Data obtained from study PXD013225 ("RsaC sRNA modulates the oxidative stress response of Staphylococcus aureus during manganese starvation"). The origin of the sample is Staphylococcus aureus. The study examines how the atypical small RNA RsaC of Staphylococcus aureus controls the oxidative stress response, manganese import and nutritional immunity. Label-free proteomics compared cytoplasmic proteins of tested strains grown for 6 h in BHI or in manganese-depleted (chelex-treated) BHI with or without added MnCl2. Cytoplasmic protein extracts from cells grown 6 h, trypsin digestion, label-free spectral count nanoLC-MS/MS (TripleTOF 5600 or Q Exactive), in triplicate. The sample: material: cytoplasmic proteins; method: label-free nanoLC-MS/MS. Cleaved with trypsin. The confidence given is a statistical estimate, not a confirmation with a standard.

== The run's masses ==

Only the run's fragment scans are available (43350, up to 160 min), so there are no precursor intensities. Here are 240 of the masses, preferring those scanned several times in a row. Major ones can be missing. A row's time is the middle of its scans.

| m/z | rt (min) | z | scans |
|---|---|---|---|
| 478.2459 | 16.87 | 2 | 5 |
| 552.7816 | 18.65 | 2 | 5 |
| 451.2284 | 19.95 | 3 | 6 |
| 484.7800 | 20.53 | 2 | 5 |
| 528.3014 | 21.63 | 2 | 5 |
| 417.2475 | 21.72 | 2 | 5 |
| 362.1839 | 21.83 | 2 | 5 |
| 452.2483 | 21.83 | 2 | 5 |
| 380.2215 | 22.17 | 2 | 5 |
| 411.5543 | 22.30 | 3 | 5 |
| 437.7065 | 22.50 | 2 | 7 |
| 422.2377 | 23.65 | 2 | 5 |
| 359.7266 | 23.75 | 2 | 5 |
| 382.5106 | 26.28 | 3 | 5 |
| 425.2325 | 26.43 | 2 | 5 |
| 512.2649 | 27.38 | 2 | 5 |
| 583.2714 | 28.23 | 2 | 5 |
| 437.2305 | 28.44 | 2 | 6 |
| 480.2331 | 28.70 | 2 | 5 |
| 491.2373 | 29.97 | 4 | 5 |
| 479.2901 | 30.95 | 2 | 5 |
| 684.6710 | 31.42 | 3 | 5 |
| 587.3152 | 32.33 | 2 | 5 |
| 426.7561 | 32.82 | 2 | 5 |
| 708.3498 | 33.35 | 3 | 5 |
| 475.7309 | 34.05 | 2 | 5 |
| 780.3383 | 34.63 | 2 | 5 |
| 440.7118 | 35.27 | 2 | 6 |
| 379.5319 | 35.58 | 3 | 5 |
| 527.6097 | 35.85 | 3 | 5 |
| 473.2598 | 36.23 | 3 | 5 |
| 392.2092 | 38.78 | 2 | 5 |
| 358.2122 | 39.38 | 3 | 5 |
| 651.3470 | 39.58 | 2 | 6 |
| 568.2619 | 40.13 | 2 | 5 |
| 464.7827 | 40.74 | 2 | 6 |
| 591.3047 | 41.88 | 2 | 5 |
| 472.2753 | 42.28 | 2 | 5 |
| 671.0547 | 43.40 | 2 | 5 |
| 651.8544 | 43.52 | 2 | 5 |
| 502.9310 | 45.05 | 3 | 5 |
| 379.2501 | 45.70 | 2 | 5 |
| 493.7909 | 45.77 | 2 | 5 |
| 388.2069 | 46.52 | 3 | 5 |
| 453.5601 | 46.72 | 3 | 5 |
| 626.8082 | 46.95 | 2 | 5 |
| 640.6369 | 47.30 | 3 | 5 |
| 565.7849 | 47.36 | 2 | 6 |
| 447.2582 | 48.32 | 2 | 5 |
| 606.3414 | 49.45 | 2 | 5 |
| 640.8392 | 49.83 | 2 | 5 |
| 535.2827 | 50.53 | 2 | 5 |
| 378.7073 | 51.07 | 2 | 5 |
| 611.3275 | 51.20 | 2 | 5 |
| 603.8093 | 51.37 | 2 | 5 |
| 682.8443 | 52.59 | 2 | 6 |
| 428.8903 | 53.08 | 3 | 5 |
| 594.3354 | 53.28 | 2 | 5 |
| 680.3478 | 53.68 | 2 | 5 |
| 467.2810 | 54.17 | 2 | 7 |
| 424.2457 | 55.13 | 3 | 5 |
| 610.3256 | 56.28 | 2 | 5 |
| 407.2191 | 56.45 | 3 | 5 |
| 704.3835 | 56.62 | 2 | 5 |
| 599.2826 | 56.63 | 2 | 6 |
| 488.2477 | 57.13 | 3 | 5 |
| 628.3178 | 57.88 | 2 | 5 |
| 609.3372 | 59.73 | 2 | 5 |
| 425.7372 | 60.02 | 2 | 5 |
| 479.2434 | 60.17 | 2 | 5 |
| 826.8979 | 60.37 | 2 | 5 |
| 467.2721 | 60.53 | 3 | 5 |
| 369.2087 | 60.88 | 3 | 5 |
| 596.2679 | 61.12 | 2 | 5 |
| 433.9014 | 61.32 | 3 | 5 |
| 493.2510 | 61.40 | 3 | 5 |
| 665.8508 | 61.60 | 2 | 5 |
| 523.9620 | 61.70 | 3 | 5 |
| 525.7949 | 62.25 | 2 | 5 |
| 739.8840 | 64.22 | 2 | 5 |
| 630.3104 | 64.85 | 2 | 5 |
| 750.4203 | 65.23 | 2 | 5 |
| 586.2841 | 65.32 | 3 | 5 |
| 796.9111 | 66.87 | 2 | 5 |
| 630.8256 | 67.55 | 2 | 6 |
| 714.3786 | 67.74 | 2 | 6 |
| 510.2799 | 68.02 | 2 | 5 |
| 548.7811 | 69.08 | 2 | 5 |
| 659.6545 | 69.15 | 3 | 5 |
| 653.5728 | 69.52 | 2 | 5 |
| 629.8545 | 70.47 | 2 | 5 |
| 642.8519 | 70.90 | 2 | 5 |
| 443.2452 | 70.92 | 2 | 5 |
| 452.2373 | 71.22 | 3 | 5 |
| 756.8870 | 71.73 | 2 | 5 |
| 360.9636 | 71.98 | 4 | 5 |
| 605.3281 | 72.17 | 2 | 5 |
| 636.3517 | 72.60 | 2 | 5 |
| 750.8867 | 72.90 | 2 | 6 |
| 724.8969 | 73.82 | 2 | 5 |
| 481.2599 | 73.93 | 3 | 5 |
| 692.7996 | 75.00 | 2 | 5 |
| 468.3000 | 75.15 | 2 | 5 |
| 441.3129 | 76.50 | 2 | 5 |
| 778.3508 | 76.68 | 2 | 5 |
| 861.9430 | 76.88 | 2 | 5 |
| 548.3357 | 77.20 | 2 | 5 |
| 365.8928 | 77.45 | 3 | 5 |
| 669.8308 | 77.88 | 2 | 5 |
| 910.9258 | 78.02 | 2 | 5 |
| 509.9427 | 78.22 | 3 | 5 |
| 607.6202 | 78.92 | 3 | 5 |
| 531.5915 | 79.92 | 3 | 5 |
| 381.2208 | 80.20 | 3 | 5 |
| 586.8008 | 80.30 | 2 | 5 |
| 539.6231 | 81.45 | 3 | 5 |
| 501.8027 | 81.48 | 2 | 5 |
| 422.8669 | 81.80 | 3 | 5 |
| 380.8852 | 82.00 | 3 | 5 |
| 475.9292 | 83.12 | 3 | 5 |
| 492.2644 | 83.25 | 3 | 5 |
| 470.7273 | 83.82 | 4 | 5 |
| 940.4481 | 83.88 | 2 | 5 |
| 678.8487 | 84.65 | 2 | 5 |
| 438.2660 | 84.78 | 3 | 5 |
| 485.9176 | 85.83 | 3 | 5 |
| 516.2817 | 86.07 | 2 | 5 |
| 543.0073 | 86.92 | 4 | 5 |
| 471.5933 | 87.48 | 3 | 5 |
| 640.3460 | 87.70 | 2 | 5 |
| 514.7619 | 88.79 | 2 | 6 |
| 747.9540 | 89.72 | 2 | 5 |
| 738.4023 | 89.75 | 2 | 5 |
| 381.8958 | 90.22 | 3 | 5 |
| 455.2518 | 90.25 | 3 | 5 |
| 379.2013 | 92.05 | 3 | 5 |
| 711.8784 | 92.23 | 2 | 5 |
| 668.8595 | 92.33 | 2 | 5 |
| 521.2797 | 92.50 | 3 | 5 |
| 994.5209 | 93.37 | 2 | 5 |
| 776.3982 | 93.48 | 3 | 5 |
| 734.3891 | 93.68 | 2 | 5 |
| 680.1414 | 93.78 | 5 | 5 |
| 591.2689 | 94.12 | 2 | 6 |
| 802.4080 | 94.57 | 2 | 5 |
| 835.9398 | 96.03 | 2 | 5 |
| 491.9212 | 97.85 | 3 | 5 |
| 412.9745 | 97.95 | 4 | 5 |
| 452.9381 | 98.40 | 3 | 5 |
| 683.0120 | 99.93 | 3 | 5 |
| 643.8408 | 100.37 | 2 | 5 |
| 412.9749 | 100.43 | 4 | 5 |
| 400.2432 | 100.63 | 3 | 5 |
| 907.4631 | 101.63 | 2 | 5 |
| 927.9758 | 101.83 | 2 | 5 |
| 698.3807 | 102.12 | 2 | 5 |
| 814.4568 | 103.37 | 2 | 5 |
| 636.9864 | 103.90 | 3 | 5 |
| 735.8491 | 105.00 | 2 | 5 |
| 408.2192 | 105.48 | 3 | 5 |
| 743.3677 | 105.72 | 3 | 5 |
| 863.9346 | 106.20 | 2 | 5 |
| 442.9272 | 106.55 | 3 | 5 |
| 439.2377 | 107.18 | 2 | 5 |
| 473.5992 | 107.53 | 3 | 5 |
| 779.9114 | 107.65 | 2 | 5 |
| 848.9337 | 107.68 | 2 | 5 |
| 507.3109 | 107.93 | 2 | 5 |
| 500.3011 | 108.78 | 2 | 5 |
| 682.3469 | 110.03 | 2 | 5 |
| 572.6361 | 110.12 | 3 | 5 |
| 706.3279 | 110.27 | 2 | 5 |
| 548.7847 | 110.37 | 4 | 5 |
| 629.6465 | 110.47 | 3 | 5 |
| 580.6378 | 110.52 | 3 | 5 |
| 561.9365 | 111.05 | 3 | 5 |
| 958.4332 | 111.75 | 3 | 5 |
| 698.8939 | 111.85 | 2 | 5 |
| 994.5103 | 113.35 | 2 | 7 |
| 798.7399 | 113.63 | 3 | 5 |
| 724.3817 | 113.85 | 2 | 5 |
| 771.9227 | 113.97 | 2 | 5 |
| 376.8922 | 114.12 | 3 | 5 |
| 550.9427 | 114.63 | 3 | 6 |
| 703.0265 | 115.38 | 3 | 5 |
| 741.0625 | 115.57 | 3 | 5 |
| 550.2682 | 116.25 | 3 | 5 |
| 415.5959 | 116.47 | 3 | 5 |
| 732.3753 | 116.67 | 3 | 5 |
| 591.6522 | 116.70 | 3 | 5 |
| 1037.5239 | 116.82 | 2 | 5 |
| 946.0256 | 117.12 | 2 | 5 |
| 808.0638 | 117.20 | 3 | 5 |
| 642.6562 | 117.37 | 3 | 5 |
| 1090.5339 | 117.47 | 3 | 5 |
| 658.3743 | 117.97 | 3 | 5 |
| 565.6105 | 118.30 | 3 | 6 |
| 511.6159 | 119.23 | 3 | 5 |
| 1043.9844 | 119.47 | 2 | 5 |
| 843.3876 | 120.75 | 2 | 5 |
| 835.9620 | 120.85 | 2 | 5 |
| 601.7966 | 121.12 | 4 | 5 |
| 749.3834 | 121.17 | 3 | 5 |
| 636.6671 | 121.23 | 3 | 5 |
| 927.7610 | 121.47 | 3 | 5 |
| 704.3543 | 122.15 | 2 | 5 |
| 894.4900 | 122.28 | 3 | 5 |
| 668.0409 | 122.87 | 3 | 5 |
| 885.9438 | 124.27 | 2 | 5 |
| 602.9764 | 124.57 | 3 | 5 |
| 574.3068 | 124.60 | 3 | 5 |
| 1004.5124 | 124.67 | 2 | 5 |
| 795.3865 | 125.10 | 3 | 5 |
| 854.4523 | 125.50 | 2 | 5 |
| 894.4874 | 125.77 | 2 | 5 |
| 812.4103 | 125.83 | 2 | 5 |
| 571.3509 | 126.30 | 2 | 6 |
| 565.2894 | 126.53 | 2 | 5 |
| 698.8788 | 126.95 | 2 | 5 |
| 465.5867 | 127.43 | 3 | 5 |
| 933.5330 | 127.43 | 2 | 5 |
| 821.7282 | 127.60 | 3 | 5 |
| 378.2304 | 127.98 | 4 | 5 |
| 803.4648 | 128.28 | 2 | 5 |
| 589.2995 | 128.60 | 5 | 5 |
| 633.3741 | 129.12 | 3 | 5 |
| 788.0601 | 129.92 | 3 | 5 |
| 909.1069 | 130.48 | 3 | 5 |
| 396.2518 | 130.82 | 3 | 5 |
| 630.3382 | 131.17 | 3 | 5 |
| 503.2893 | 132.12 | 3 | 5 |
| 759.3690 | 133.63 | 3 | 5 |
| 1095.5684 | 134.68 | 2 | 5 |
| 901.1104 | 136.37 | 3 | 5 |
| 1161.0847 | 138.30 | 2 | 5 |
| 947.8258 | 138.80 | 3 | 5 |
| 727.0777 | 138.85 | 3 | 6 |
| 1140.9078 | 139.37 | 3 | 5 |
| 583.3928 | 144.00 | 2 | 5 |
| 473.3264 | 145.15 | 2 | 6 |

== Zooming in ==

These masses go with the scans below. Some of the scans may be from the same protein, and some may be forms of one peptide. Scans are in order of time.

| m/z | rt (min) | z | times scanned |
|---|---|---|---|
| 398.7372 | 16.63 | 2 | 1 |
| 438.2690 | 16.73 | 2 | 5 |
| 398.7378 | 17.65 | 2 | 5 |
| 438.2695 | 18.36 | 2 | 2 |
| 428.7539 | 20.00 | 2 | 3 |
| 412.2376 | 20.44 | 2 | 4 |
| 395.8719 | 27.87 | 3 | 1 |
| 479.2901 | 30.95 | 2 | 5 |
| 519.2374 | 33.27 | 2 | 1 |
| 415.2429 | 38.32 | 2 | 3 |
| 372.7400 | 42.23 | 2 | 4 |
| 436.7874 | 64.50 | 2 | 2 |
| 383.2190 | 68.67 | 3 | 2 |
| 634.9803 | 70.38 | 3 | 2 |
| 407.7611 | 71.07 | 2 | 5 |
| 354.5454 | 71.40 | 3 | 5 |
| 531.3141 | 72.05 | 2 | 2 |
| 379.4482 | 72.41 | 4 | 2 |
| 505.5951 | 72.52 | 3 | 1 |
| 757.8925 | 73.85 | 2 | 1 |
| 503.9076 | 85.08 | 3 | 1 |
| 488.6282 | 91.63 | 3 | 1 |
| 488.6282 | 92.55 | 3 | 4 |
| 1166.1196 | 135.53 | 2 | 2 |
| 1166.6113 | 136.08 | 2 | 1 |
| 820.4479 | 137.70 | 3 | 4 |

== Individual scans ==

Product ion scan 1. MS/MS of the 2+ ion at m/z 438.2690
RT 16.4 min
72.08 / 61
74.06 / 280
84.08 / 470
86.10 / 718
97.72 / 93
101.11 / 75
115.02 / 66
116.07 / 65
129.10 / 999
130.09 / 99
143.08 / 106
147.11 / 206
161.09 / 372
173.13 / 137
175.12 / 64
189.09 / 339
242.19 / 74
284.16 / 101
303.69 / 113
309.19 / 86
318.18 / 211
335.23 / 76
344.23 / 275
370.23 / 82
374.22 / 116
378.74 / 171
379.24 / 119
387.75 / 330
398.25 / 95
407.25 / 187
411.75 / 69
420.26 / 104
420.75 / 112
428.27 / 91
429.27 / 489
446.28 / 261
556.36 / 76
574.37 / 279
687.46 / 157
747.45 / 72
Suggested sequence: TSIKKGNK (prob. 99%)
Protein: Large ribosomal subunit protein uL3 (rplC, P60448)
Matched peaks: 147.11 (y1), 318.18 (y3), 446.28 (y4), 574.37 (y5), 687.46 (y6), 344.23 (y6^2+), 387.75 (y7^2+), 189.09 (b2), 129.10 (y1-H2O), 130.09 (y1-NH3), 428.27 (y4-H2O), 378.74 (y7-H2O^2+), 379.24 (y7-NH3^2+), 284.16 (b3-H2O), 74.06 (a1), 161.09 (a2), 429.27 (parent-H2O^2+), 242.19 (IK internal), 84.08 (Imm-K-NH3), 86.10 (Imm-L/I), 101.11 (Imm-K)

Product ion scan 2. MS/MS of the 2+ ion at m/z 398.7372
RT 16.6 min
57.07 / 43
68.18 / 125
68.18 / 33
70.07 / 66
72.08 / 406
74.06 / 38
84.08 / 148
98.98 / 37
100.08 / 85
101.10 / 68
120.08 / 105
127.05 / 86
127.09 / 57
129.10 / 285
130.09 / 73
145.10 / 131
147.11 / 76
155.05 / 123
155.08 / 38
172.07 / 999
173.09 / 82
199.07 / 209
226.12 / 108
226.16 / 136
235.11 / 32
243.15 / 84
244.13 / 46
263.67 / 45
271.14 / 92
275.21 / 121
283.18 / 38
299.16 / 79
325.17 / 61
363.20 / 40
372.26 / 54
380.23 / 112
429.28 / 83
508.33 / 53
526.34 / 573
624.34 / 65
Suggested sequence: GNVPGPKK (prob. 99%)
Protein: Large ribosomal subunit protein uL3 (rplC, P60448)
Matched peaks: 147.11 (y1), 275.21 (y2), 372.26 (y3), 429.28 (y4), 526.34 (y5), 263.67 (y5^2+), 172.07 (b2), 271.14 (b3), 129.10 (y1-H2O), 130.09 (y1-NH3), 155.05 (b2-NH3), 243.15 (a3), 127.09 (PG-CO internal), 155.08 (PG internal), 226.16 (PK internal), 283.18 (GPK internal), 380.23 (PGPK internal), 70.07 (Imm-P), 72.08 (Imm-V), 84.08 (Imm-K-NH3)

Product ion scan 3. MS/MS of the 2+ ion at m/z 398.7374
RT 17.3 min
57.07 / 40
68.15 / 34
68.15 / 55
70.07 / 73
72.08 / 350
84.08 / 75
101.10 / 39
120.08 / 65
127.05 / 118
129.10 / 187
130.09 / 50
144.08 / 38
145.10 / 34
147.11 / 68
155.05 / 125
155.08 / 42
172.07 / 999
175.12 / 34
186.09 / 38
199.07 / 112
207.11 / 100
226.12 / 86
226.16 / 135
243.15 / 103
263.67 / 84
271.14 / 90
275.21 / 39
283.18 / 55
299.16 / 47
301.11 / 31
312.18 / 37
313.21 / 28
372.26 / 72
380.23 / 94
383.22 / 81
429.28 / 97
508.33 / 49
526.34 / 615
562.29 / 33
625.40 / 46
The same precursor as scan 2. Shared peaks include scan 2's b2, b3, y1, y2, y3, y4, y5 and y5^2+.
Suggested sequence: GNVPGPKK (prob. 99%)
Protein: Large ribosomal subunit protein uL3 (rplC, P60448)
Matched peaks: 147.11 (y1), 275.21 (y2), 372.26 (y3), 429.28 (y4), 526.34 (y5), 263.67 (y5^2+), 625.40 (y6), 313.21 (y6^2+), 172.07 (b2), 271.14 (b3), 129.10 (y1-H2O), 130.09 (y1-NH3), 155.05 (b2-NH3), 144.08 (a2), 243.15 (a3), 155.08 (PG internal), 226.16 (PK internal), 283.18 (GPK internal), 380.23 (PGPK internal), 70.07 (Imm-P), 72.08 (Imm-V), 84.08 (Imm-K-NH3)

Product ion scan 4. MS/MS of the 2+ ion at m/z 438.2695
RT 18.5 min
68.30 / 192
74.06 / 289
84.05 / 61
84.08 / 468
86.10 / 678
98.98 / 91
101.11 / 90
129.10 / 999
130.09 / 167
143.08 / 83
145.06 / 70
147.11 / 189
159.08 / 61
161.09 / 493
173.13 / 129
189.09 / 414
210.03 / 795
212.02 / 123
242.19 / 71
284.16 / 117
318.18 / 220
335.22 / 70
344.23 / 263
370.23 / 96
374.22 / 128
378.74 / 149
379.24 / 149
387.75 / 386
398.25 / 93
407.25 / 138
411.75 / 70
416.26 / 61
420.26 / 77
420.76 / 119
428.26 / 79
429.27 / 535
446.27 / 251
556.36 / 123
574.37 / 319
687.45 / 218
Same precursor as scan 1, but 2 min later. Recurring here: scan 1's b2, y1, y3, y4, y5, y6, y6^2+ and y7^2+.
Suggested sequence: TSIKKGNK (prob. 99%)
Protein: Large ribosomal subunit protein uL3 (rplC, P60448)
Matched peaks: 147.11 (y1), 318.18 (y3), 446.27 (y4), 574.37 (y5), 687.45 (y6), 344.23 (y6^2+), 387.75 (y7^2+), 189.09 (b2), 129.10 (y1-H2O), 130.09 (y1-NH3), 428.26 (y4-H2O), 378.74 (y7-H2O^2+), 379.24 (y7-NH3^2+), 284.16 (b3-H2O), 74.06 (a1), 161.09 (a2), 429.27 (parent-H2O^2+), 242.19 (IK internal), 84.08 (Imm-K-NH3), 86.10 (Imm-L/I), 101.11 (Imm-K)

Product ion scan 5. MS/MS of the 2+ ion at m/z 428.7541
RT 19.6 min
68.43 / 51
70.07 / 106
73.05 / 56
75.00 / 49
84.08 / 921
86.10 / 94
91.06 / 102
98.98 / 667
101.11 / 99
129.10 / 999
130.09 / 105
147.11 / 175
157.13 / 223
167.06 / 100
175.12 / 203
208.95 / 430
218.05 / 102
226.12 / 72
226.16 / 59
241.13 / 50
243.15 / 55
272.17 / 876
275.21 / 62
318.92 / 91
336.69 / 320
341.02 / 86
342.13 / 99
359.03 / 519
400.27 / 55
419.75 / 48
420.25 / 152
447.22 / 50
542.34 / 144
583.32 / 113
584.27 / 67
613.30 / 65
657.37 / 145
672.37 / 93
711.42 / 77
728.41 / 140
Suggested sequence: KADAAPKR (prob. 90%)
Protein: Large ribosomal subunit protein uL3 (rplC, P60448)
Matched peaks: 175.12 (y1), 400.27 (y3), 542.34 (y5), 657.37 (y6), 728.41 (y7), 101.11 (a1), 419.75 (parent-H2O^2+), 420.25 (parent-NH3^2+), 70.07 (Imm-P), 84.08 (Imm-K-NH3)

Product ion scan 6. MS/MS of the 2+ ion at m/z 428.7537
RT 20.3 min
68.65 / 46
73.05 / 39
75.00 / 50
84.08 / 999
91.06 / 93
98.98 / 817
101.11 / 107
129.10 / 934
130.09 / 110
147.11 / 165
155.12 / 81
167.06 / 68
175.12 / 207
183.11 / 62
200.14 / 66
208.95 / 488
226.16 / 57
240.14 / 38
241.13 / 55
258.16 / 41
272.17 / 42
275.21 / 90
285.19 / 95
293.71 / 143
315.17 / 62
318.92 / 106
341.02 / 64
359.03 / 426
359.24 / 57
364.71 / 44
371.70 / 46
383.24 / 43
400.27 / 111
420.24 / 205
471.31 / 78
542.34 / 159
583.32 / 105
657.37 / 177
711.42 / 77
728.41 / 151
Same precursor as scan 5. Recurring here: that scan's y1, y3, y5, y6 and y7.
Suggested sequence: KADAAPKR (prob. 99%)
Protein: Large ribosomal subunit protein uL3 (rplC, P60448)
Matched peaks: 175.12 (y1), 400.27 (y3), 471.31 (y4), 542.34 (y5), 657.37 (y6), 728.41 (y7), 364.71 (y7^2+), 200.14 (b2), 315.17 (b3), 383.24 (y3-NH3), 183.11 (b2-NH3), 101.11 (a1), 420.24 (parent-NH3^2+), 240.14 (AAP internal), 84.08 (Imm-K-NH3)

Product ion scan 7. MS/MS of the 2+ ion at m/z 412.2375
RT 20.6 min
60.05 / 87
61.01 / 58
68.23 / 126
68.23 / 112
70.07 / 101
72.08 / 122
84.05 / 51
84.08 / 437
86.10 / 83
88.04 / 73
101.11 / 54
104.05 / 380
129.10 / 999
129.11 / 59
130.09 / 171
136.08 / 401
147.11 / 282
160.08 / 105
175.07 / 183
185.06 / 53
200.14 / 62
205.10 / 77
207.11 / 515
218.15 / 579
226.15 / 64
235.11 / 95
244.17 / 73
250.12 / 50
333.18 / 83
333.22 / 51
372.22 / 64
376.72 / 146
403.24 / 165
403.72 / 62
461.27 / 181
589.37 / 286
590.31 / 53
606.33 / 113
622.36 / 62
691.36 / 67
Suggested sequence: AYKKDAK (prob. 99%)
Protein: Large ribosomal subunit protein uL3 (rplC, P60448)
Matched peaks: 147.11 (y1), 218.15 (y2), 333.18 (y3), 461.27 (y4), 589.37 (y5), 376.72 (y6^2+), 235.11 (b2), 606.33 (b5), 129.10 (y1-H2O), 130.09 (y1-NH3), 200.14 (y2-H2O), 207.11 (a2), 403.24 (parent-H2O^2+), 403.72 (parent-NH3^2+), 372.22 (KKD internal), 84.08 (Imm-K-NH3), 88.04 (Imm-D), 101.11 (Imm-K), 136.08 (Imm-Y)

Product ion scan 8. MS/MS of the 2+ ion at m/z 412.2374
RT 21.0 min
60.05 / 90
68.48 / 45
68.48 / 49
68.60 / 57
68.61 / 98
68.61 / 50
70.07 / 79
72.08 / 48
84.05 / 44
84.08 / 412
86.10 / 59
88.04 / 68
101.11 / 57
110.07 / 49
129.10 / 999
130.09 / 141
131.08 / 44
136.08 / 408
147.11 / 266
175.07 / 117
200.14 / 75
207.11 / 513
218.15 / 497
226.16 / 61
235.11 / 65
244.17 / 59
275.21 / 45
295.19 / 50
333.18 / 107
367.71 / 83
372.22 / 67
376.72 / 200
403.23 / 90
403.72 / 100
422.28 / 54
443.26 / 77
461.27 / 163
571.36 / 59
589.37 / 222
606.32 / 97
The same precursor as scan 7 and at about the same time. Recurring here: scan 7's b2, b5, y1, y2, y3, y4, y5 and y6^2+.
Suggested sequence: AYKKDAK (prob. 99%)
Protein: Large ribosomal subunit protein uL3 (rplC, P60448)
Matched peaks: 147.11 (y1), 218.15 (y2), 333.18 (y3), 461.27 (y4), 589.37 (y5), 295.19 (y5^2+), 376.72 (y6^2+), 235.11 (b2), 606.32 (b5), 129.10 (y1-H2O), 130.09 (y1-NH3), 200.14 (y2-H2O), 443.26 (y4-H2O), 571.36 (y5-H2O), 367.71 (y6-H2O^2+), 207.11 (a2), 403.23 (parent-H2O^2+), 403.72 (parent-NH3^2+), 372.22 (KKD internal), 84.08 (Imm-K-NH3), 88.04 (Imm-D), 101.11 (Imm-K), 136.08 (Imm-Y)

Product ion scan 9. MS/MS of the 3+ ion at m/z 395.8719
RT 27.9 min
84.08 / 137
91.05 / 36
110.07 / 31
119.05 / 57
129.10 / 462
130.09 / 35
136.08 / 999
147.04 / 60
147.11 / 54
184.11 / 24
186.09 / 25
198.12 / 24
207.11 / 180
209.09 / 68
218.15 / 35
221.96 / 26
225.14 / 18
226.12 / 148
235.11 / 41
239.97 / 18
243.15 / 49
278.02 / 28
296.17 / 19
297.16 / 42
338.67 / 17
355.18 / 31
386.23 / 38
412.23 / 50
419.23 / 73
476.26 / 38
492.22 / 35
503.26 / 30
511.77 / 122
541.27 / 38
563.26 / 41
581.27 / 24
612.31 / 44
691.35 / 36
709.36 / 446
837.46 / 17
Suggested sequence: YANKPAEGHAK (prob. 99%)
Protein: Large ribosomal subunit protein uL3 (rplC, P60448)
Matched peaks: 147.11 (y1), 218.15 (y2), 412.23 (y4), 541.27 (y5), 612.31 (y6), 709.36 (y7), 837.46 (y8), 419.23 (y8^2+), 476.26 (y9^2+), 511.77 (y10^2+), 235.11 (b2), 129.10 (y1-H2O), 130.09 (y1-NH3), 691.35 (y7-H2O), 503.26 (y10-NH3^2+), 207.11 (a2), 186.09 (AN internal), 243.15 (NK internal), 492.22 (PAEGH internal), 563.26 (PAEGHA internal), 84.08 (Imm-K-NH3), 110.07 (Imm-H), 136.08 (Imm-Y)

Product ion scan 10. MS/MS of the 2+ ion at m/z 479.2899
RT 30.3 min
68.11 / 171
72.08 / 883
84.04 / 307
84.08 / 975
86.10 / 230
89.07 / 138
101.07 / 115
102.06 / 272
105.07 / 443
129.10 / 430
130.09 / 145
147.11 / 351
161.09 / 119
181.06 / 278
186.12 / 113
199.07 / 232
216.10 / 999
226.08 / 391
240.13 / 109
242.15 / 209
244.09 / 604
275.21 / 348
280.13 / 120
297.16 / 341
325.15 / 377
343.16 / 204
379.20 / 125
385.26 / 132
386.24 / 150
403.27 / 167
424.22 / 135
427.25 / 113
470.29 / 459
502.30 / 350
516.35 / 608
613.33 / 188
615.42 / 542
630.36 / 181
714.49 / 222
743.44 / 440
Suggested sequence: ENVVLQKK (prob. 99%)
Protein: Large ribosomal subunit protein uL3 (rplC, P60448)
Matched peaks: 147.11 (y1), 275.21 (y2), 403.27 (y3), 516.35 (y4), 615.42 (y5), 714.49 (y6), 244.09 (b2), 343.16 (b3), 129.10 (y1-H2O), 130.09 (y1-NH3), 385.26 (y3-H2O), 386.24 (y3-NH3), 226.08 (b2-H2O), 325.15 (b3-H2O), 424.22 (b4-H2O), 102.06 (a1), 216.10 (a2), 470.29 (parent-H2O^2+), 242.15 (LQ internal), 72.08 (Imm-V), 84.04 (Imm-E-H2O), 84.08 (Imm-K-NH3), 86.10 (Imm-L/I), 101.07 (Imm-Q)

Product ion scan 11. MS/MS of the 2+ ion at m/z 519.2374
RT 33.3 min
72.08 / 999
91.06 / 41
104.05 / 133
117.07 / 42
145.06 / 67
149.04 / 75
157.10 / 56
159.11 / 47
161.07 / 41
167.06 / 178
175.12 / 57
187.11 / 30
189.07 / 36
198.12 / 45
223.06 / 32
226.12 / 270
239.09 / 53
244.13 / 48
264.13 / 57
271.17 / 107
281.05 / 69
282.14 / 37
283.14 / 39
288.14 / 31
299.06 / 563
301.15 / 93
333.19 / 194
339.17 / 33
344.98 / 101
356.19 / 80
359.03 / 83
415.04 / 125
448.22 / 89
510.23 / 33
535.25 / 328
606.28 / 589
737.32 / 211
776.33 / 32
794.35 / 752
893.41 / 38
Suggested sequence: GSVGMASDASR (prob. 99%)
Protein: Large ribosomal subunit protein uL3 (rplC, P60448)
Matched peaks: 175.12 (y1), 333.19 (y3), 448.22 (y4), 535.25 (y5), 606.28 (y6), 737.32 (y7), 794.35 (y8), 893.41 (y9), 145.06 (b2), 244.13 (b3), 301.15 (b4), 226.12 (b3-H2O), 283.14 (b4-H2O), 117.07 (a2), 510.23 (parent-H2O^2+), 157.10 (VG internal), 159.11 (SV-CO internal), 161.07 (GM-CO internal), 187.11 (SV internal), 189.07 (GM internal), 288.14 (VGM internal), 72.08 (Imm-V), 104.05 (Imm-M)

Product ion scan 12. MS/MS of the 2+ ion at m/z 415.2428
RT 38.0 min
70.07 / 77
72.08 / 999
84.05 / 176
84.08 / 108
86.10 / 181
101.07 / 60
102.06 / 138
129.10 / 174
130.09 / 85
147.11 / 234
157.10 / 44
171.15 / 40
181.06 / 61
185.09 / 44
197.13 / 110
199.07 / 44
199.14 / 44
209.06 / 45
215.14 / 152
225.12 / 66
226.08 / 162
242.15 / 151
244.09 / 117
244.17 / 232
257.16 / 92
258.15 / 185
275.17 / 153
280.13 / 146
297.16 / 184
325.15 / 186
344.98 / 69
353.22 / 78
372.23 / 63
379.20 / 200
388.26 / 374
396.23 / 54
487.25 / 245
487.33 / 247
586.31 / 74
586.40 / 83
Compared with scan 10, this peptide measures about 128.09 Da lighter. Recurring here: scan 10's b2 and y1. Moved by the same mass: that scan's y3 to 275.17 (y2 here), y4 to 388.26 (y3 here), y5 to 487.33 (y4 here).
Suggested sequence: ENVVLQK (prob. 99%)
Protein: Large ribosomal subunit protein uL3 (rplC, P60448)
Matched peaks: 147.11 (y1), 275.17 (y2), 388.26 (y3), 487.33 (y4), 244.17 (y4^2+), 244.09 (b2), 129.10 (y1-H2O), 130.09 (y1-NH3), 257.16 (y2-H2O), 258.15 (y2-NH3), 226.08 (b2-H2O), 325.15 (b3-H2O), 102.06 (a1), 171.15 (VV-CO internal), 199.14 (VV internal), 242.15 (LQ internal), 72.08 (Imm-V), 84.05 (Imm-E-H2O), 84.08 (Imm-K-NH3), 86.10 (Imm-L/I), 101.07 (Imm-Q)

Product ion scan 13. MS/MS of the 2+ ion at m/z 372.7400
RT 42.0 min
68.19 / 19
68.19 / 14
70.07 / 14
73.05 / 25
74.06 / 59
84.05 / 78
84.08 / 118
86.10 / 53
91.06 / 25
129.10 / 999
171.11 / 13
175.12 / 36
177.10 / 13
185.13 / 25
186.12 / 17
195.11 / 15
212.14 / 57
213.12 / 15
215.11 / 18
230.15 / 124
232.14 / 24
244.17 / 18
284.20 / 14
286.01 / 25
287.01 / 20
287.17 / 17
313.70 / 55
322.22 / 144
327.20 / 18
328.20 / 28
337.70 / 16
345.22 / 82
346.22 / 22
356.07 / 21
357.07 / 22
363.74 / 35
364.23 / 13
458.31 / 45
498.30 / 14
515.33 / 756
Suggested sequence: TKGILGR (prob. 99%)
Protein: Large ribosomal subunit protein uL3 (rplC, P60448)
Matched peaks: 175.12 (y1), 232.14 (y2), 345.22 (y3), 458.31 (y4), 515.33 (y5), 322.22 (y6^2+), 230.15 (b2), 287.17 (b3), 215.11 (y2-NH3), 328.20 (y3-NH3), 498.30 (y5-NH3), 313.70 (y6-NH3^2+), 212.14 (b2-H2O), 213.12 (b2-NH3), 74.06 (a1), 363.74 (parent-H2O^2+), 364.23 (parent-NH3^2+), 171.11 (GI internal), 186.12 (KG internal), 284.20 (GIL internal), 84.08 (Imm-K-NH3), 86.10 (Imm-L/I)

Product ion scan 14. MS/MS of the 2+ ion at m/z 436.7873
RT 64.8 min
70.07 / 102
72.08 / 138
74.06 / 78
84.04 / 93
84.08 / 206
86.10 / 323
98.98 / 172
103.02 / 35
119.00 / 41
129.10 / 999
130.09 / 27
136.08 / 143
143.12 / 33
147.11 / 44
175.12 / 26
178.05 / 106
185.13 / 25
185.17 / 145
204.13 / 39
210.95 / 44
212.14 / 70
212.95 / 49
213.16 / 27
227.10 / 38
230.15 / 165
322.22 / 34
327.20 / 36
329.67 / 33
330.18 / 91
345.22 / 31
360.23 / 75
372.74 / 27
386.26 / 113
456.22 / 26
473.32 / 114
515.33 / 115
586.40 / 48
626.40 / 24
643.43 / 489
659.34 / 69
Compared with scan 13, this peptide measures about 128.09 Da heavier. The peaks in common include that scan's b2. Moved by the same mass, divided by the ion's charge: that scan's y2 to 360.23 (y3 here), y3 to 473.32 (y4 here), y4 to 586.40 (y5 here), y5 to 643.43 (y6 here), y6^2+ to 386.26 (y7^2+ here).
Suggested sequence: TKGILGRK (prob. 99%)
Protein: Large ribosomal subunit protein uL3 (rplC, P60448)
Matched peaks: 147.11 (y1), 360.23 (y3), 473.32 (y4), 586.40 (y5), 643.43 (y6), 322.22 (y6^2+), 386.26 (y7^2+), 230.15 (b2), 129.10 (y1-H2O), 130.09 (y1-NH3), 626.40 (y6-NH3), 212.14 (b2-H2O), 74.06 (a1), 84.08 (Imm-K-NH3), 86.10 (Imm-L/I)

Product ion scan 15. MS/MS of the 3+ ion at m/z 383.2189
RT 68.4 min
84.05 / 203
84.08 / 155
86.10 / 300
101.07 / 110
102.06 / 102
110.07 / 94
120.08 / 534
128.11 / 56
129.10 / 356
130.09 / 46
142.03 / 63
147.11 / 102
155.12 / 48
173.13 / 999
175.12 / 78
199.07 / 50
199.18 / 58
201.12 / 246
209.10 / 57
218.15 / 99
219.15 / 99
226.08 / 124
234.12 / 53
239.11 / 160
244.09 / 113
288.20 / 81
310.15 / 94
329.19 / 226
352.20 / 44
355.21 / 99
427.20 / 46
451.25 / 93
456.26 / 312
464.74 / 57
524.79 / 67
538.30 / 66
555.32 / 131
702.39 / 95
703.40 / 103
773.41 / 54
Suggested sequence: VFKGQKMPGR (prob. 99%)
Protein: Large ribosomal subunit protein uL3 (rplC, P60448)
Matched peaks: 175.12 (y1), 329.19 (y3), 773.41 (y7), 451.25 (y8^2+), 524.79 (y9^2+), 219.15 (a2), 84.05 (Imm-Q-NH3), 84.08 (Imm-K-NH3), 101.07 (Imm-Q), 120.08 (Imm-F)
Probably co-isolated: TVENFVTHAK, charge 3, m/z 382.54; its peaks: 147.11 (y1), 201.12 (b2), 218.15 (y2), 355.21 (y3), 456.26 (y4), 555.32 (y5), 702.39 (y6)

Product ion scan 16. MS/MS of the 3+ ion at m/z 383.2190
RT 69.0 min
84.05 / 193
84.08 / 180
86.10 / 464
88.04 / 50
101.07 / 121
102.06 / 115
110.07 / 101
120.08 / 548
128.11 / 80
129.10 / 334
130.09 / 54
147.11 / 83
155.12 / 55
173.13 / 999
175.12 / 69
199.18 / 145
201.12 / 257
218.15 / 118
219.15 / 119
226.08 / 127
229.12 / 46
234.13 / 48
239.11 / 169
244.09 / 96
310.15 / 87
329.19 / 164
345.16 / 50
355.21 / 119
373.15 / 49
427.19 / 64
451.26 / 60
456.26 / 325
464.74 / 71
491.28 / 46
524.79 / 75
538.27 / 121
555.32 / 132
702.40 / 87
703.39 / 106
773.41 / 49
The same precursor as scan 15. The peaks in common include scan 15's y1, y3, y7, y8^2+ and y9^2+.
Suggested sequence: VFKGQKMPGR (prob. 99%)
Protein: Large ribosomal subunit protein uL3 (rplC, P60448)
Matched peaks: 175.12 (y1), 329.19 (y3), 773.41 (y7), 451.26 (y8^2+), 524.79 (y9^2+), 219.15 (a2), 84.05 (Imm-Q-NH3), 84.08 (Imm-K-NH3), 101.07 (Imm-Q), 120.08 (Imm-F)
Probably co-isolated: TVENFVTHAK, charge 3, m/z 382.54; its peaks: 147.11 (y1), 201.12 (b2), 218.15 (y2), 355.21 (y3), 456.26 (y4), 555.32 (y5), 702.40 (y6)

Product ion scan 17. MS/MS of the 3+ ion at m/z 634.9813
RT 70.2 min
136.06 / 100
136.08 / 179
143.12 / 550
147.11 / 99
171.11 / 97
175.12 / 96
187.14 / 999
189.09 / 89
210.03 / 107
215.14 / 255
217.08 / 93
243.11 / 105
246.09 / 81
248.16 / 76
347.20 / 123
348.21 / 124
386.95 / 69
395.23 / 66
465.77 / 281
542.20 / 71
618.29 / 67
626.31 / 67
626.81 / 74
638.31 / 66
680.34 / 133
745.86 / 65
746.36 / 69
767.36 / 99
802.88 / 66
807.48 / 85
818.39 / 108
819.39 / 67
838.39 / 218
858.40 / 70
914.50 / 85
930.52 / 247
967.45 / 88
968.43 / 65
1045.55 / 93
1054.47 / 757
Suggested sequence: GIQNMNAEDPSQKELTK (prob. 99%)
Protein: Zinc ABC transporter substrate-binding protein (CNH36_13450, A0AAU8X114)
Matched peaks: 147.11 (y1), 248.16 (y2), 930.52 (y8), 465.77 (y8^2+), 1045.55 (y9), 680.34 (y12^2+), 745.86 (y13^2+), 802.88 (y14^2+), 171.11 (b2), 858.40 (y15-NH3^2+), 819.39 (b15-H2O^2+), 143.12 (a2), 746.36 (y13^2+ M+1)
Probably co-isolated: TLSEAEQDTFK, charge 2, m/z 634.80; its peaks: 215.14 (b2), 395.23 (y3), 638.31 (y5), 767.36 (y6), 838.39 (y7), 1054.47 (y9)

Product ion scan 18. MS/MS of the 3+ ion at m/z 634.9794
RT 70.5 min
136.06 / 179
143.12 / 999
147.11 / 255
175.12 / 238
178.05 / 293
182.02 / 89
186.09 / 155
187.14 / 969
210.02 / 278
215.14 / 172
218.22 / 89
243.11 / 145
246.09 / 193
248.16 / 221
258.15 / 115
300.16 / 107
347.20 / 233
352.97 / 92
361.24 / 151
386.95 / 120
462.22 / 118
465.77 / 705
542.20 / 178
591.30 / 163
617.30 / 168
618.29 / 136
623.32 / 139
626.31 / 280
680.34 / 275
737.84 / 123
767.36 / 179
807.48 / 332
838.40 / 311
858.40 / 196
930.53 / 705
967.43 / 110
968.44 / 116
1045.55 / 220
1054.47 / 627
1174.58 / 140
The same precursor as scan 17 and at about the same time. The peaks in common include that scan's y1, y2, y8, y8^2+, y9 and y12^2+.
Suggested sequence: GIQNMNAEDPSQKELTK (prob. 99%)
Protein: Zinc ABC transporter substrate-binding protein (CNH36_13450, A0AAU8X114)
Matched peaks: 147.11 (y1), 248.16 (y2), 361.24 (y3), 930.53 (y8), 465.77 (y8^2+), 1045.55 (y9), 1174.58 (y10), 623.32 (y11^2+), 680.34 (y12^2+), 858.40 (y15-NH3^2+), 143.12 (a2)

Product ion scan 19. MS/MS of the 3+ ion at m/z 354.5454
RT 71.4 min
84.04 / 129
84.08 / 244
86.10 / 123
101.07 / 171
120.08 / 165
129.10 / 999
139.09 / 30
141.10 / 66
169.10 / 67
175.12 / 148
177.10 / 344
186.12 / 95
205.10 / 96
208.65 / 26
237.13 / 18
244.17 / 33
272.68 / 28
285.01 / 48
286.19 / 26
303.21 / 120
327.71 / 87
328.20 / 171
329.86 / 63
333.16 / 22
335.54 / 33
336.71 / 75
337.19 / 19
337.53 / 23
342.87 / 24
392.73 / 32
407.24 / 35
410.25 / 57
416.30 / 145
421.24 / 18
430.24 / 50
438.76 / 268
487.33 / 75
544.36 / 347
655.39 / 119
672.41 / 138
Suggested sequence: GKGFQGAIKR (prob. 99%)
Protein: Large ribosomal subunit protein uL3 (rplC, P60448)
Matched peaks: 175.12 (y1), 303.21 (y2), 416.30 (y3), 208.65 (y3^2+), 487.33 (y4), 244.17 (y4^2+), 544.36 (y5), 272.68 (y5^2+), 672.41 (y6), 336.71 (y6^2+), 410.25 (y7^2+), 438.76 (y8^2+), 335.54 (y9^3+), 186.12 (b2), 286.19 (y2-NH3), 655.39 (y6-NH3), 328.20 (y6-NH3^2+), 430.24 (y8-NH3^2+), 169.10 (b2-NH3), 177.10 (GF-CO internal), 205.10 (GF internal), 333.16 (GFQ internal), 84.04 (Imm-Q-NH3), 84.08 (Imm-K-NH3), 86.10 (Imm-L/I), 101.07 (Imm-Q), 120.08 (Imm-F)

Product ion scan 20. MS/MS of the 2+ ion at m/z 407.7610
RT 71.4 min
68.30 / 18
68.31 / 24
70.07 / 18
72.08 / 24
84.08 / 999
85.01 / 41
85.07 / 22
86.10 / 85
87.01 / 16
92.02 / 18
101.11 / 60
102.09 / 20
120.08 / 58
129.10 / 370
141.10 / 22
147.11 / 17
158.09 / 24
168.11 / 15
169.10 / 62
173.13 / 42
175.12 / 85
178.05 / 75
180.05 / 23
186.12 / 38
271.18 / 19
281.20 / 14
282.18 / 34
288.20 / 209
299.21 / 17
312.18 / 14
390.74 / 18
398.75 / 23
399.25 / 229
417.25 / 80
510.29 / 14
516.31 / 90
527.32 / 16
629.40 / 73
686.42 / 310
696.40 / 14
Suggested sequence: KGLVEIR (prob. 99%)
Protein: Large ribosomal subunit protein uL3 (rplC, P60448)
Matched peaks: 175.12 (y1), 288.20 (y2), 417.25 (y3), 516.31 (y4), 629.40 (y5), 686.42 (y6), 186.12 (b2), 299.21 (b3), 527.32 (b5), 158.09 (y1-NH3), 271.18 (y2-NH3), 168.11 (b2-H2O), 169.10 (b2-NH3), 281.20 (b3-H2O), 282.18 (b3-NH3), 510.29 (b5-NH3), 101.11 (a1), 398.75 (parent-H2O^2+), 399.25 (parent-NH3^2+), 72.08 (Imm-V), 84.08 (Imm-K-NH3), 86.10 (Imm-L/I)

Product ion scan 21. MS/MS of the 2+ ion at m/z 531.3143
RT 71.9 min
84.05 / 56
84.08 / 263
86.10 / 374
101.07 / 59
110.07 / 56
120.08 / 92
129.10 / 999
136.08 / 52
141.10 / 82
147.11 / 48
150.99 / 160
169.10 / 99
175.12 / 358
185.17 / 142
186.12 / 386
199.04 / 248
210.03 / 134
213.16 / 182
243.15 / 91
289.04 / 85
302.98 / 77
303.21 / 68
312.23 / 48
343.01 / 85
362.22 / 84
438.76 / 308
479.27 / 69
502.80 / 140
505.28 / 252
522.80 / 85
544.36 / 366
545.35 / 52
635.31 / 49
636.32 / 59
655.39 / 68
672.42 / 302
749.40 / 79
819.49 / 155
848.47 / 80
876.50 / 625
Same neutral mass as scan 19, in a different charge state and at about the same time. Shared peaks include that scan's b2, y1, y2, y5, y6 and y8^2+.
Suggested sequence: GKGFQGAIKR (prob. 99%)
Protein: Large ribosomal subunit protein uL3 (rplC, P60448)
Matched peaks: 175.12 (y1), 303.21 (y2), 544.36 (y5), 672.42 (y6), 819.49 (y7), 876.50 (y8), 438.76 (y8^2+), 502.80 (y9^2+), 186.12 (b2), 243.15 (b3), 655.39 (y6-NH3), 169.10 (b2-NH3), 522.80 (parent-NH3^2+), 84.05 (Imm-Q-NH3), 84.08 (Imm-K-NH3), 86.10 (Imm-L/I), 101.07 (Imm-Q), 120.08 (Imm-F)

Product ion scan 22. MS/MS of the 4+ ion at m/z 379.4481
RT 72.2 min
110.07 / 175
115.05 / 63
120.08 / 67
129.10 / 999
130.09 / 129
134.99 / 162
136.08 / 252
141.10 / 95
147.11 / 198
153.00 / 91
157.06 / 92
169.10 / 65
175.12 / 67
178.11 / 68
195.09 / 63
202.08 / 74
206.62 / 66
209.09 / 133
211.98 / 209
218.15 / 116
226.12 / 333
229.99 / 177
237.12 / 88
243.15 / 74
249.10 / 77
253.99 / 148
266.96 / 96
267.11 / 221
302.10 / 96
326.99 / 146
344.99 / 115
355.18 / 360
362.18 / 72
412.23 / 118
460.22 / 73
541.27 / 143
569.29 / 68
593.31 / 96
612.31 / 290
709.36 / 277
Compared with scan 9, this peptide measures about 329.17 Da heavier. Shared peaks include scan 9's y1, y2, y4, y5, y6 and y7.
Suggested sequence: SNKYANKPAEGHAK (prob. 99%)
Protein: Large ribosomal subunit protein uL3 (rplC, P60448)
Matched peaks: 147.11 (y1), 218.15 (y2), 178.11 (y3^2+), 412.23 (y4), 206.62 (y4^2+), 541.27 (y5), 612.31 (y6), 709.36 (y7), 355.18 (y7^2+), 237.12 (y7^3+), 593.31 (y11^2+), 202.08 (b2), 129.10 (y1-H2O), 130.09 (y1-NH3), 110.07 (Imm-H), 136.08 (Imm-Y)

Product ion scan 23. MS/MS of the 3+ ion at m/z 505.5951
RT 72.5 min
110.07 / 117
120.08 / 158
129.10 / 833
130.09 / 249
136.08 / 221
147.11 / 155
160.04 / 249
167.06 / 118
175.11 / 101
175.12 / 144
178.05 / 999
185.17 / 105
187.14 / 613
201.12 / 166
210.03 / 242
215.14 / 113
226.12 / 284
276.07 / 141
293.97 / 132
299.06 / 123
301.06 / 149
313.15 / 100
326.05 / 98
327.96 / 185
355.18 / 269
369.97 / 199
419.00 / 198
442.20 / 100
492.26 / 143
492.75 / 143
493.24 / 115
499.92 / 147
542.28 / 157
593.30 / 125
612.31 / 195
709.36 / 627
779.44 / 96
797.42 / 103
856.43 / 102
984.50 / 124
Same neutral mass as scan 22, at another charge and at about the same time. The peaks in common include that scan's y1, y6, y7, y7^2+ and y11^2+.
Suggested sequence: SNKYANKPAEGHAK (prob. 90%)
Protein: Large ribosomal subunit protein uL3 (rplC, P60448)
Matched peaks: 147.11 (y1), 612.31 (y6), 709.36 (y7), 355.18 (y7^2+), 593.30 (y11^2+), 493.24 (b4), 129.10 (y1-H2O), 130.09 (y1-NH3), 201.12 (y2-NH3), 313.15 (b3-NH3), 499.92 (parent-NH3^3+), 110.07 (Imm-H), 136.08 (Imm-Y)

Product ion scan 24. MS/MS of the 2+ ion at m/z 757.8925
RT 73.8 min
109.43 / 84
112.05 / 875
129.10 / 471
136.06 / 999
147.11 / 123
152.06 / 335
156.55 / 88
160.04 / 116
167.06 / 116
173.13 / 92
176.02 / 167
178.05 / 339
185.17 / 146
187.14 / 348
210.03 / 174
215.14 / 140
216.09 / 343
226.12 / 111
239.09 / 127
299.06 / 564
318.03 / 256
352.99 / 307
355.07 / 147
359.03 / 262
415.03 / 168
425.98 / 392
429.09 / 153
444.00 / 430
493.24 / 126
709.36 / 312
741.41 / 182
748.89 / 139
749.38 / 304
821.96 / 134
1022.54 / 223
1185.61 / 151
The same neutral mass as scan 23, in a different charge state. The peaks in common include scan 23's b4, y1 and y7.
Suggested sequence: SNKYANKPAEGHAK (prob. 90%)
Protein: Large ribosomal subunit protein uL3 (rplC, P60448)
Matched peaks: 147.11 (y1), 709.36 (y7), 1022.54 (y10), 1185.61 (y11), 493.24 (b4), 129.10 (y1-H2O), 748.89 (parent-H2O^2+), 749.38 (parent-NH3^2+)

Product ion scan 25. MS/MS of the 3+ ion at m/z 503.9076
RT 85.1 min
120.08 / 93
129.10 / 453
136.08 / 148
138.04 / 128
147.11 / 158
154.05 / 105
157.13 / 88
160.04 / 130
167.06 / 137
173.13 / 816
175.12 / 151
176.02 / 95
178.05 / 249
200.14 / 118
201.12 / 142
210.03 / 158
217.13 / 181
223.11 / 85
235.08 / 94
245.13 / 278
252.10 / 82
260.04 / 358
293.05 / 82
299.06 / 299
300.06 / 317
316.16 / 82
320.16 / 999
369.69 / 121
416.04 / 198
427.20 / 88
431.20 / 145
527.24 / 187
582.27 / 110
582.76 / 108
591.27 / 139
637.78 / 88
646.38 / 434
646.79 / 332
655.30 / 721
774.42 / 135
Suggested sequence: INDGEKDYEVEAK (prob. 55%)
Protein: Phage protein (HH313_001955, A0ABD7A2G2), if the peptide is right
Matched peaks: 147.11 (y1), 369.69 (y6^2+), 427.20 (y7^2+), 582.27 (b10^2+), 646.79 (b11^2+), 129.10 (y1-H2O), 201.12 (y2-NH3), 320.16 (b6-H2O^2+), 637.78 (b11-H2O^2+), 200.14 (a2), 136.08 (Imm-Y)

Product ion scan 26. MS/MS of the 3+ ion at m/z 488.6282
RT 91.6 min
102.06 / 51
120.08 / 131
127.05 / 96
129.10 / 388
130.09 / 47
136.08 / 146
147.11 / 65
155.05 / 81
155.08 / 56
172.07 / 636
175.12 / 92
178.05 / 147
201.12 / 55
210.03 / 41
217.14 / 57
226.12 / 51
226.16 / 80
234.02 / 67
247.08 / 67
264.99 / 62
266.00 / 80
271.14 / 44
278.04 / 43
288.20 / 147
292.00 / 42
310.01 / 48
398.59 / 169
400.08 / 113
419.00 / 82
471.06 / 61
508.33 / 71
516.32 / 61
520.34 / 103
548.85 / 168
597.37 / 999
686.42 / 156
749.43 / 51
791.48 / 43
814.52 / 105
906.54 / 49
Compared with scan 20, this peptide measures about 649.36 Da heavier. Recurring here: that scan's y1, y2, y4 and y6.
Suggested sequence: GNVPGPKKGLVEIR (prob. 99%)
Protein: Large ribosomal subunit protein uL3 (rplC, P60448)
Matched peaks: 175.12 (y1), 288.20 (y2), 516.32 (y4), 686.42 (y6), 814.52 (y7), 520.34 (y9^2+), 548.85 (y10^2+), 597.37 (y11^2+), 398.59 (y11^3+), 172.07 (b2), 271.14 (b3), 155.05 (b2-NH3), 155.08 (PG internal), 226.16 (PK internal), 508.33 (PGPKK internal), 102.06 (Imm-E)

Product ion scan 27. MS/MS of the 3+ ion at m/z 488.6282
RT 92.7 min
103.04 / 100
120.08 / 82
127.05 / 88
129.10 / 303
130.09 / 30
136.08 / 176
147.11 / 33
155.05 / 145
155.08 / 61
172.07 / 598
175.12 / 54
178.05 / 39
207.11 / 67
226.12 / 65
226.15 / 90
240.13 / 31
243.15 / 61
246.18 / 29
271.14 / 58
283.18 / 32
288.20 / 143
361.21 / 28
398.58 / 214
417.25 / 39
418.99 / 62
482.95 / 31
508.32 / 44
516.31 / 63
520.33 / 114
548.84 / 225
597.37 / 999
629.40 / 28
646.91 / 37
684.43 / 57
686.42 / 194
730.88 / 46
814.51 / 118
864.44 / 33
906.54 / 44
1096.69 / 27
Same precursor as scan 26. Recurring here: that scan's y2, y4, y6, y7, y9^2+, y10^2+, y11^2+ and y11^3+.
Suggested sequence: GNVPGPKKGLVEIR (prob. 99%)
Protein: Large ribosomal subunit protein uL3 (rplC, P60448)
Matched peaks: 175.12 (y1), 288.20 (y2), 417.25 (y3), 516.31 (y4), 629.40 (y5), 686.42 (y6), 814.51 (y7), 520.33 (y9^2+), 1096.69 (y10), 548.84 (y10^2+), 597.37 (y11^2+), 398.58 (y11^3+), 646.91 (y12^2+), 172.07 (b2), 271.14 (b3), 155.05 (b2-NH3), 243.15 (a3), 482.95 (parent-NH3^3+), 155.08 (PG internal), 226.15 (PK internal), 283.18 (GPK internal), 508.32 (PGPKK internal)

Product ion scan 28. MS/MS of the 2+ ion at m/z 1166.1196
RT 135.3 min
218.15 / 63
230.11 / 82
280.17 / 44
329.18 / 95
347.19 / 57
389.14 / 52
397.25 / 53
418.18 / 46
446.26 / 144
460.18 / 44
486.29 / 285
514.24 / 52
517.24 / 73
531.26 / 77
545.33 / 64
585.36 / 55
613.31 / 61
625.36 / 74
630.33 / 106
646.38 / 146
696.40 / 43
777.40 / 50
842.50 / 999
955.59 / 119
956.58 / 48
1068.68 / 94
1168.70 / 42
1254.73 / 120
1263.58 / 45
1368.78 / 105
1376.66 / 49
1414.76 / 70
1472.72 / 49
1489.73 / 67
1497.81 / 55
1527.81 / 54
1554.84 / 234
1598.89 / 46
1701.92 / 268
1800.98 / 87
Suggested sequence: IGMTQVFGENGELIPVTVVEAK (prob. 99%)
Protein: Large ribosomal subunit protein uL3 (rplC, P60448)
Matched peaks: 218.15 (y2), 347.19 (y3), 446.26 (y4), 545.33 (y5), 646.38 (y6), 842.50 (y8), 955.59 (y9), 1068.68 (y10), 1254.73 (y12), 1368.78 (y13), 1497.81 (y14), 1554.84 (y15), 1701.92 (y16), 1800.98 (y17), 531.26 (b5), 630.33 (b6), 777.40 (b7), 1263.58 (b12), 1376.66 (b13), 1489.73 (b14), 329.18 (y3-H2O), 514.24 (b5-NH3), 613.31 (b6-NH3), 1472.72 (b14-NH3), 230.11 (TQ internal), 397.25 (PVTV internal), 418.18 (GMTQ internal), 625.36 (PVTVVE internal)

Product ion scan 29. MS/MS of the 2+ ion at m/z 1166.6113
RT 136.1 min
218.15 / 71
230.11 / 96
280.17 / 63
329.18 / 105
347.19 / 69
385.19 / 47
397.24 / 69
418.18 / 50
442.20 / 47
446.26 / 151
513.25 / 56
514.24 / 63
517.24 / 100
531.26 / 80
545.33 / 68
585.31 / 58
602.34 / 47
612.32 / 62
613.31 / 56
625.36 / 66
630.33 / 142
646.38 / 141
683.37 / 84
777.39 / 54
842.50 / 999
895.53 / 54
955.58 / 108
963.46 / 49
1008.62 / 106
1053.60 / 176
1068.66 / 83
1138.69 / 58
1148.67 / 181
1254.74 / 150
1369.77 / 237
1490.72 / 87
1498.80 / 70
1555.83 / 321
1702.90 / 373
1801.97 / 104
Relative to scan 28, this peptide measures about 0.98 Da heavier. Shared peaks include that scan's y3, y4, y5, y6, y8, y9, y10 and y12. Moved by the same mass: that scan's b14 to 1490.72, y13 to 1369.77, y14 to 1498.80, y15 to 1555.83, y16 to 1702.90.
Suggested sequence: IGMTQVFGEN[+0.9840]GELIPVTVVEAK (prob. 99%)
Protein: Large ribosomal subunit protein uL3 (rplC, P60448)
Matched peaks: 218.15 (y2), 347.19 (y3), 446.26 (y4), 545.33 (y5), 646.38 (y6), 842.50 (y8), 955.58 (y9), 1068.66 (y10), 1254.74 (y12), 1369.77 (y13), 1498.80 (y14), 1555.83 (y15), 1702.90 (y16), 1801.97 (y17), 531.26 (b5), 630.33 (b6), 777.39 (b7), 963.46 (b9), 1490.72 (b14), 329.18 (y3-H2O), 385.19 (b4-H2O), 513.25 (b5-H2O), 514.24 (b5-NH3), 612.32 (b6-H2O), 613.31 (b6-NH3), 602.34 (a6), 230.11 (TQ internal), 397.24 (PVTV internal), 418.18 (GMTQ internal), 625.36 (PVTVVE internal)

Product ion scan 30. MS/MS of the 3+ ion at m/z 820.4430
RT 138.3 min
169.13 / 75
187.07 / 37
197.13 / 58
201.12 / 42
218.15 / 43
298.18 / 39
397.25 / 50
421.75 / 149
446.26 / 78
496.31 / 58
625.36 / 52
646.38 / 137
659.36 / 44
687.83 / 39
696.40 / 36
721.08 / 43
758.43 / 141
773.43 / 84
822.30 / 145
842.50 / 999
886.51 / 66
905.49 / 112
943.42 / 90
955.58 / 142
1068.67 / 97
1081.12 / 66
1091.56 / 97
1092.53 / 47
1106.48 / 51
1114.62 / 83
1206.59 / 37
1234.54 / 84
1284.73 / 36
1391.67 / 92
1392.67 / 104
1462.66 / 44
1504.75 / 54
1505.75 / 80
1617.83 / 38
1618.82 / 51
Relative to scan 28, this peptide measures about 128.08 Da heavier. Recurring here: scan 28's y2, y4, y6, y8, y9 and y10. Shifted by that mass: that scan's b6 to 758.43 (b7 here), b7 to 905.49 (b8 here), b12 to 1391.67 (b13 here), b13 to 1504.75 (b14 here), b14 to 1617.83 (b15 here).
Suggested sequence: KIGMTQVFGENGELIPVTVVEAK (prob. 90%)
Protein: Large ribosomal subunit protein uL3 (rplC, P60448)
Matched peaks: 218.15 (y2), 446.26 (y4), 646.38 (y6), 842.50 (y8), 421.75 (y8^2+), 955.58 (y9), 1068.67 (y10), 659.36 (b6), 758.43 (b7), 905.49 (b8), 1091.56 (b10), 1391.67 (b13), 1504.75 (b14), 1617.83 (b15), 201.12 (y2-NH3), 169.13 (PV-CO internal), 187.07 (GE internal), 197.13 (PV internal), 298.18 (PVT internal), 397.25 (PVTV internal), 496.31 (PVTVV internal), 625.36 (PVTVVE internal), 1392.67 (b13 M+1), 1505.75 (b14 M+1), 1618.82 (b15 M+1)

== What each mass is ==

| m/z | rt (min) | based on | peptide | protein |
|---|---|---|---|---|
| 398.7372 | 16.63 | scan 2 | GNVPGPKK | rplC |
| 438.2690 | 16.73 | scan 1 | TSIKKGNK | rplC |
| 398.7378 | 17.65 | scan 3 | GNVPGPKK | rplC |
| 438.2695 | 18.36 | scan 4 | TSIKKGNK | rplC |
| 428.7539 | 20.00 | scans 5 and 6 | KADAAPKR | rplC |
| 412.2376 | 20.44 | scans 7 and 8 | AYKKDAK | rplC |
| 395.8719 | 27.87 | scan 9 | YANKPAEGHAK | rplC |
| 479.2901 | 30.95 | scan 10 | ENVVLQKK | rplC |
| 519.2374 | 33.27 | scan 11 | GSVGMASDASR | rplC |
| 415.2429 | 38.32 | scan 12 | ENVVLQK | rplC |
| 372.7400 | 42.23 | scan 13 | TKGILGR | rplC |
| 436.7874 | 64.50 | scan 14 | TKGILGRK | rplC |
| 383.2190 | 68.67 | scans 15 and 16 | VFKGQKMPGR | rplC |
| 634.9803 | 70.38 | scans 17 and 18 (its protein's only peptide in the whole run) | GIQNMNAEDPSQKELTK | Zinc ABC transporter substrate-binding protein (A0AAU8X114) (rests on one peptide) |
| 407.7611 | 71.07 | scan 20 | KGLVEIR | rplC |
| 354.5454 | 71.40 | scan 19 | GKGFQGAIKR | rplC |
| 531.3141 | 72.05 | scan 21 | GKGFQGAIKR | rplC |
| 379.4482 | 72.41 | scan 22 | SNKYANKPAEGHAK | rplC |
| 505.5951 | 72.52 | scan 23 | SNKYANKPAEGHAK | rplC |
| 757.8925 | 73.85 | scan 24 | SNKYANKPAEGHAK | rplC |
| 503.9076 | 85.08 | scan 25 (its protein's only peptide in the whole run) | INDGEKDYEVEAK (uncertain) | Phage protein (A0ABD7A2G2), if the peptide is right (rests on one peptide) |
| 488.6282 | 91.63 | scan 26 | GNVPGPKKGLVEIR | rplC |
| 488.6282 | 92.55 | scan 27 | GNVPGPKKGLVEIR | rplC |
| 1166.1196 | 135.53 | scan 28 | IGMTQVFGENGELIPVTVVEAK | rplC |
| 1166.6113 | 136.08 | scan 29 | IGMTQVFGEN[+0.9840]GELIPVTVVEAK | rplC |
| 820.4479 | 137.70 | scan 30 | KIGMTQVFGENGELIPVTVVEAK | rplC |

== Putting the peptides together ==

- Scans 1, 2, 3, 4, 5, 6, 7, 8, 9, 10, 11, 12, 13, 14, 15, 16, 19, 20, 21, 22, 23, 24, 26, 27, 28, 29 and 30: 17 peptides of Large ribosomal subunit protein uL3 (rplC, P60448). These scans cover residues 2-39, 58-86, 124-133, 152-172 and 199-220 of its 220 residues.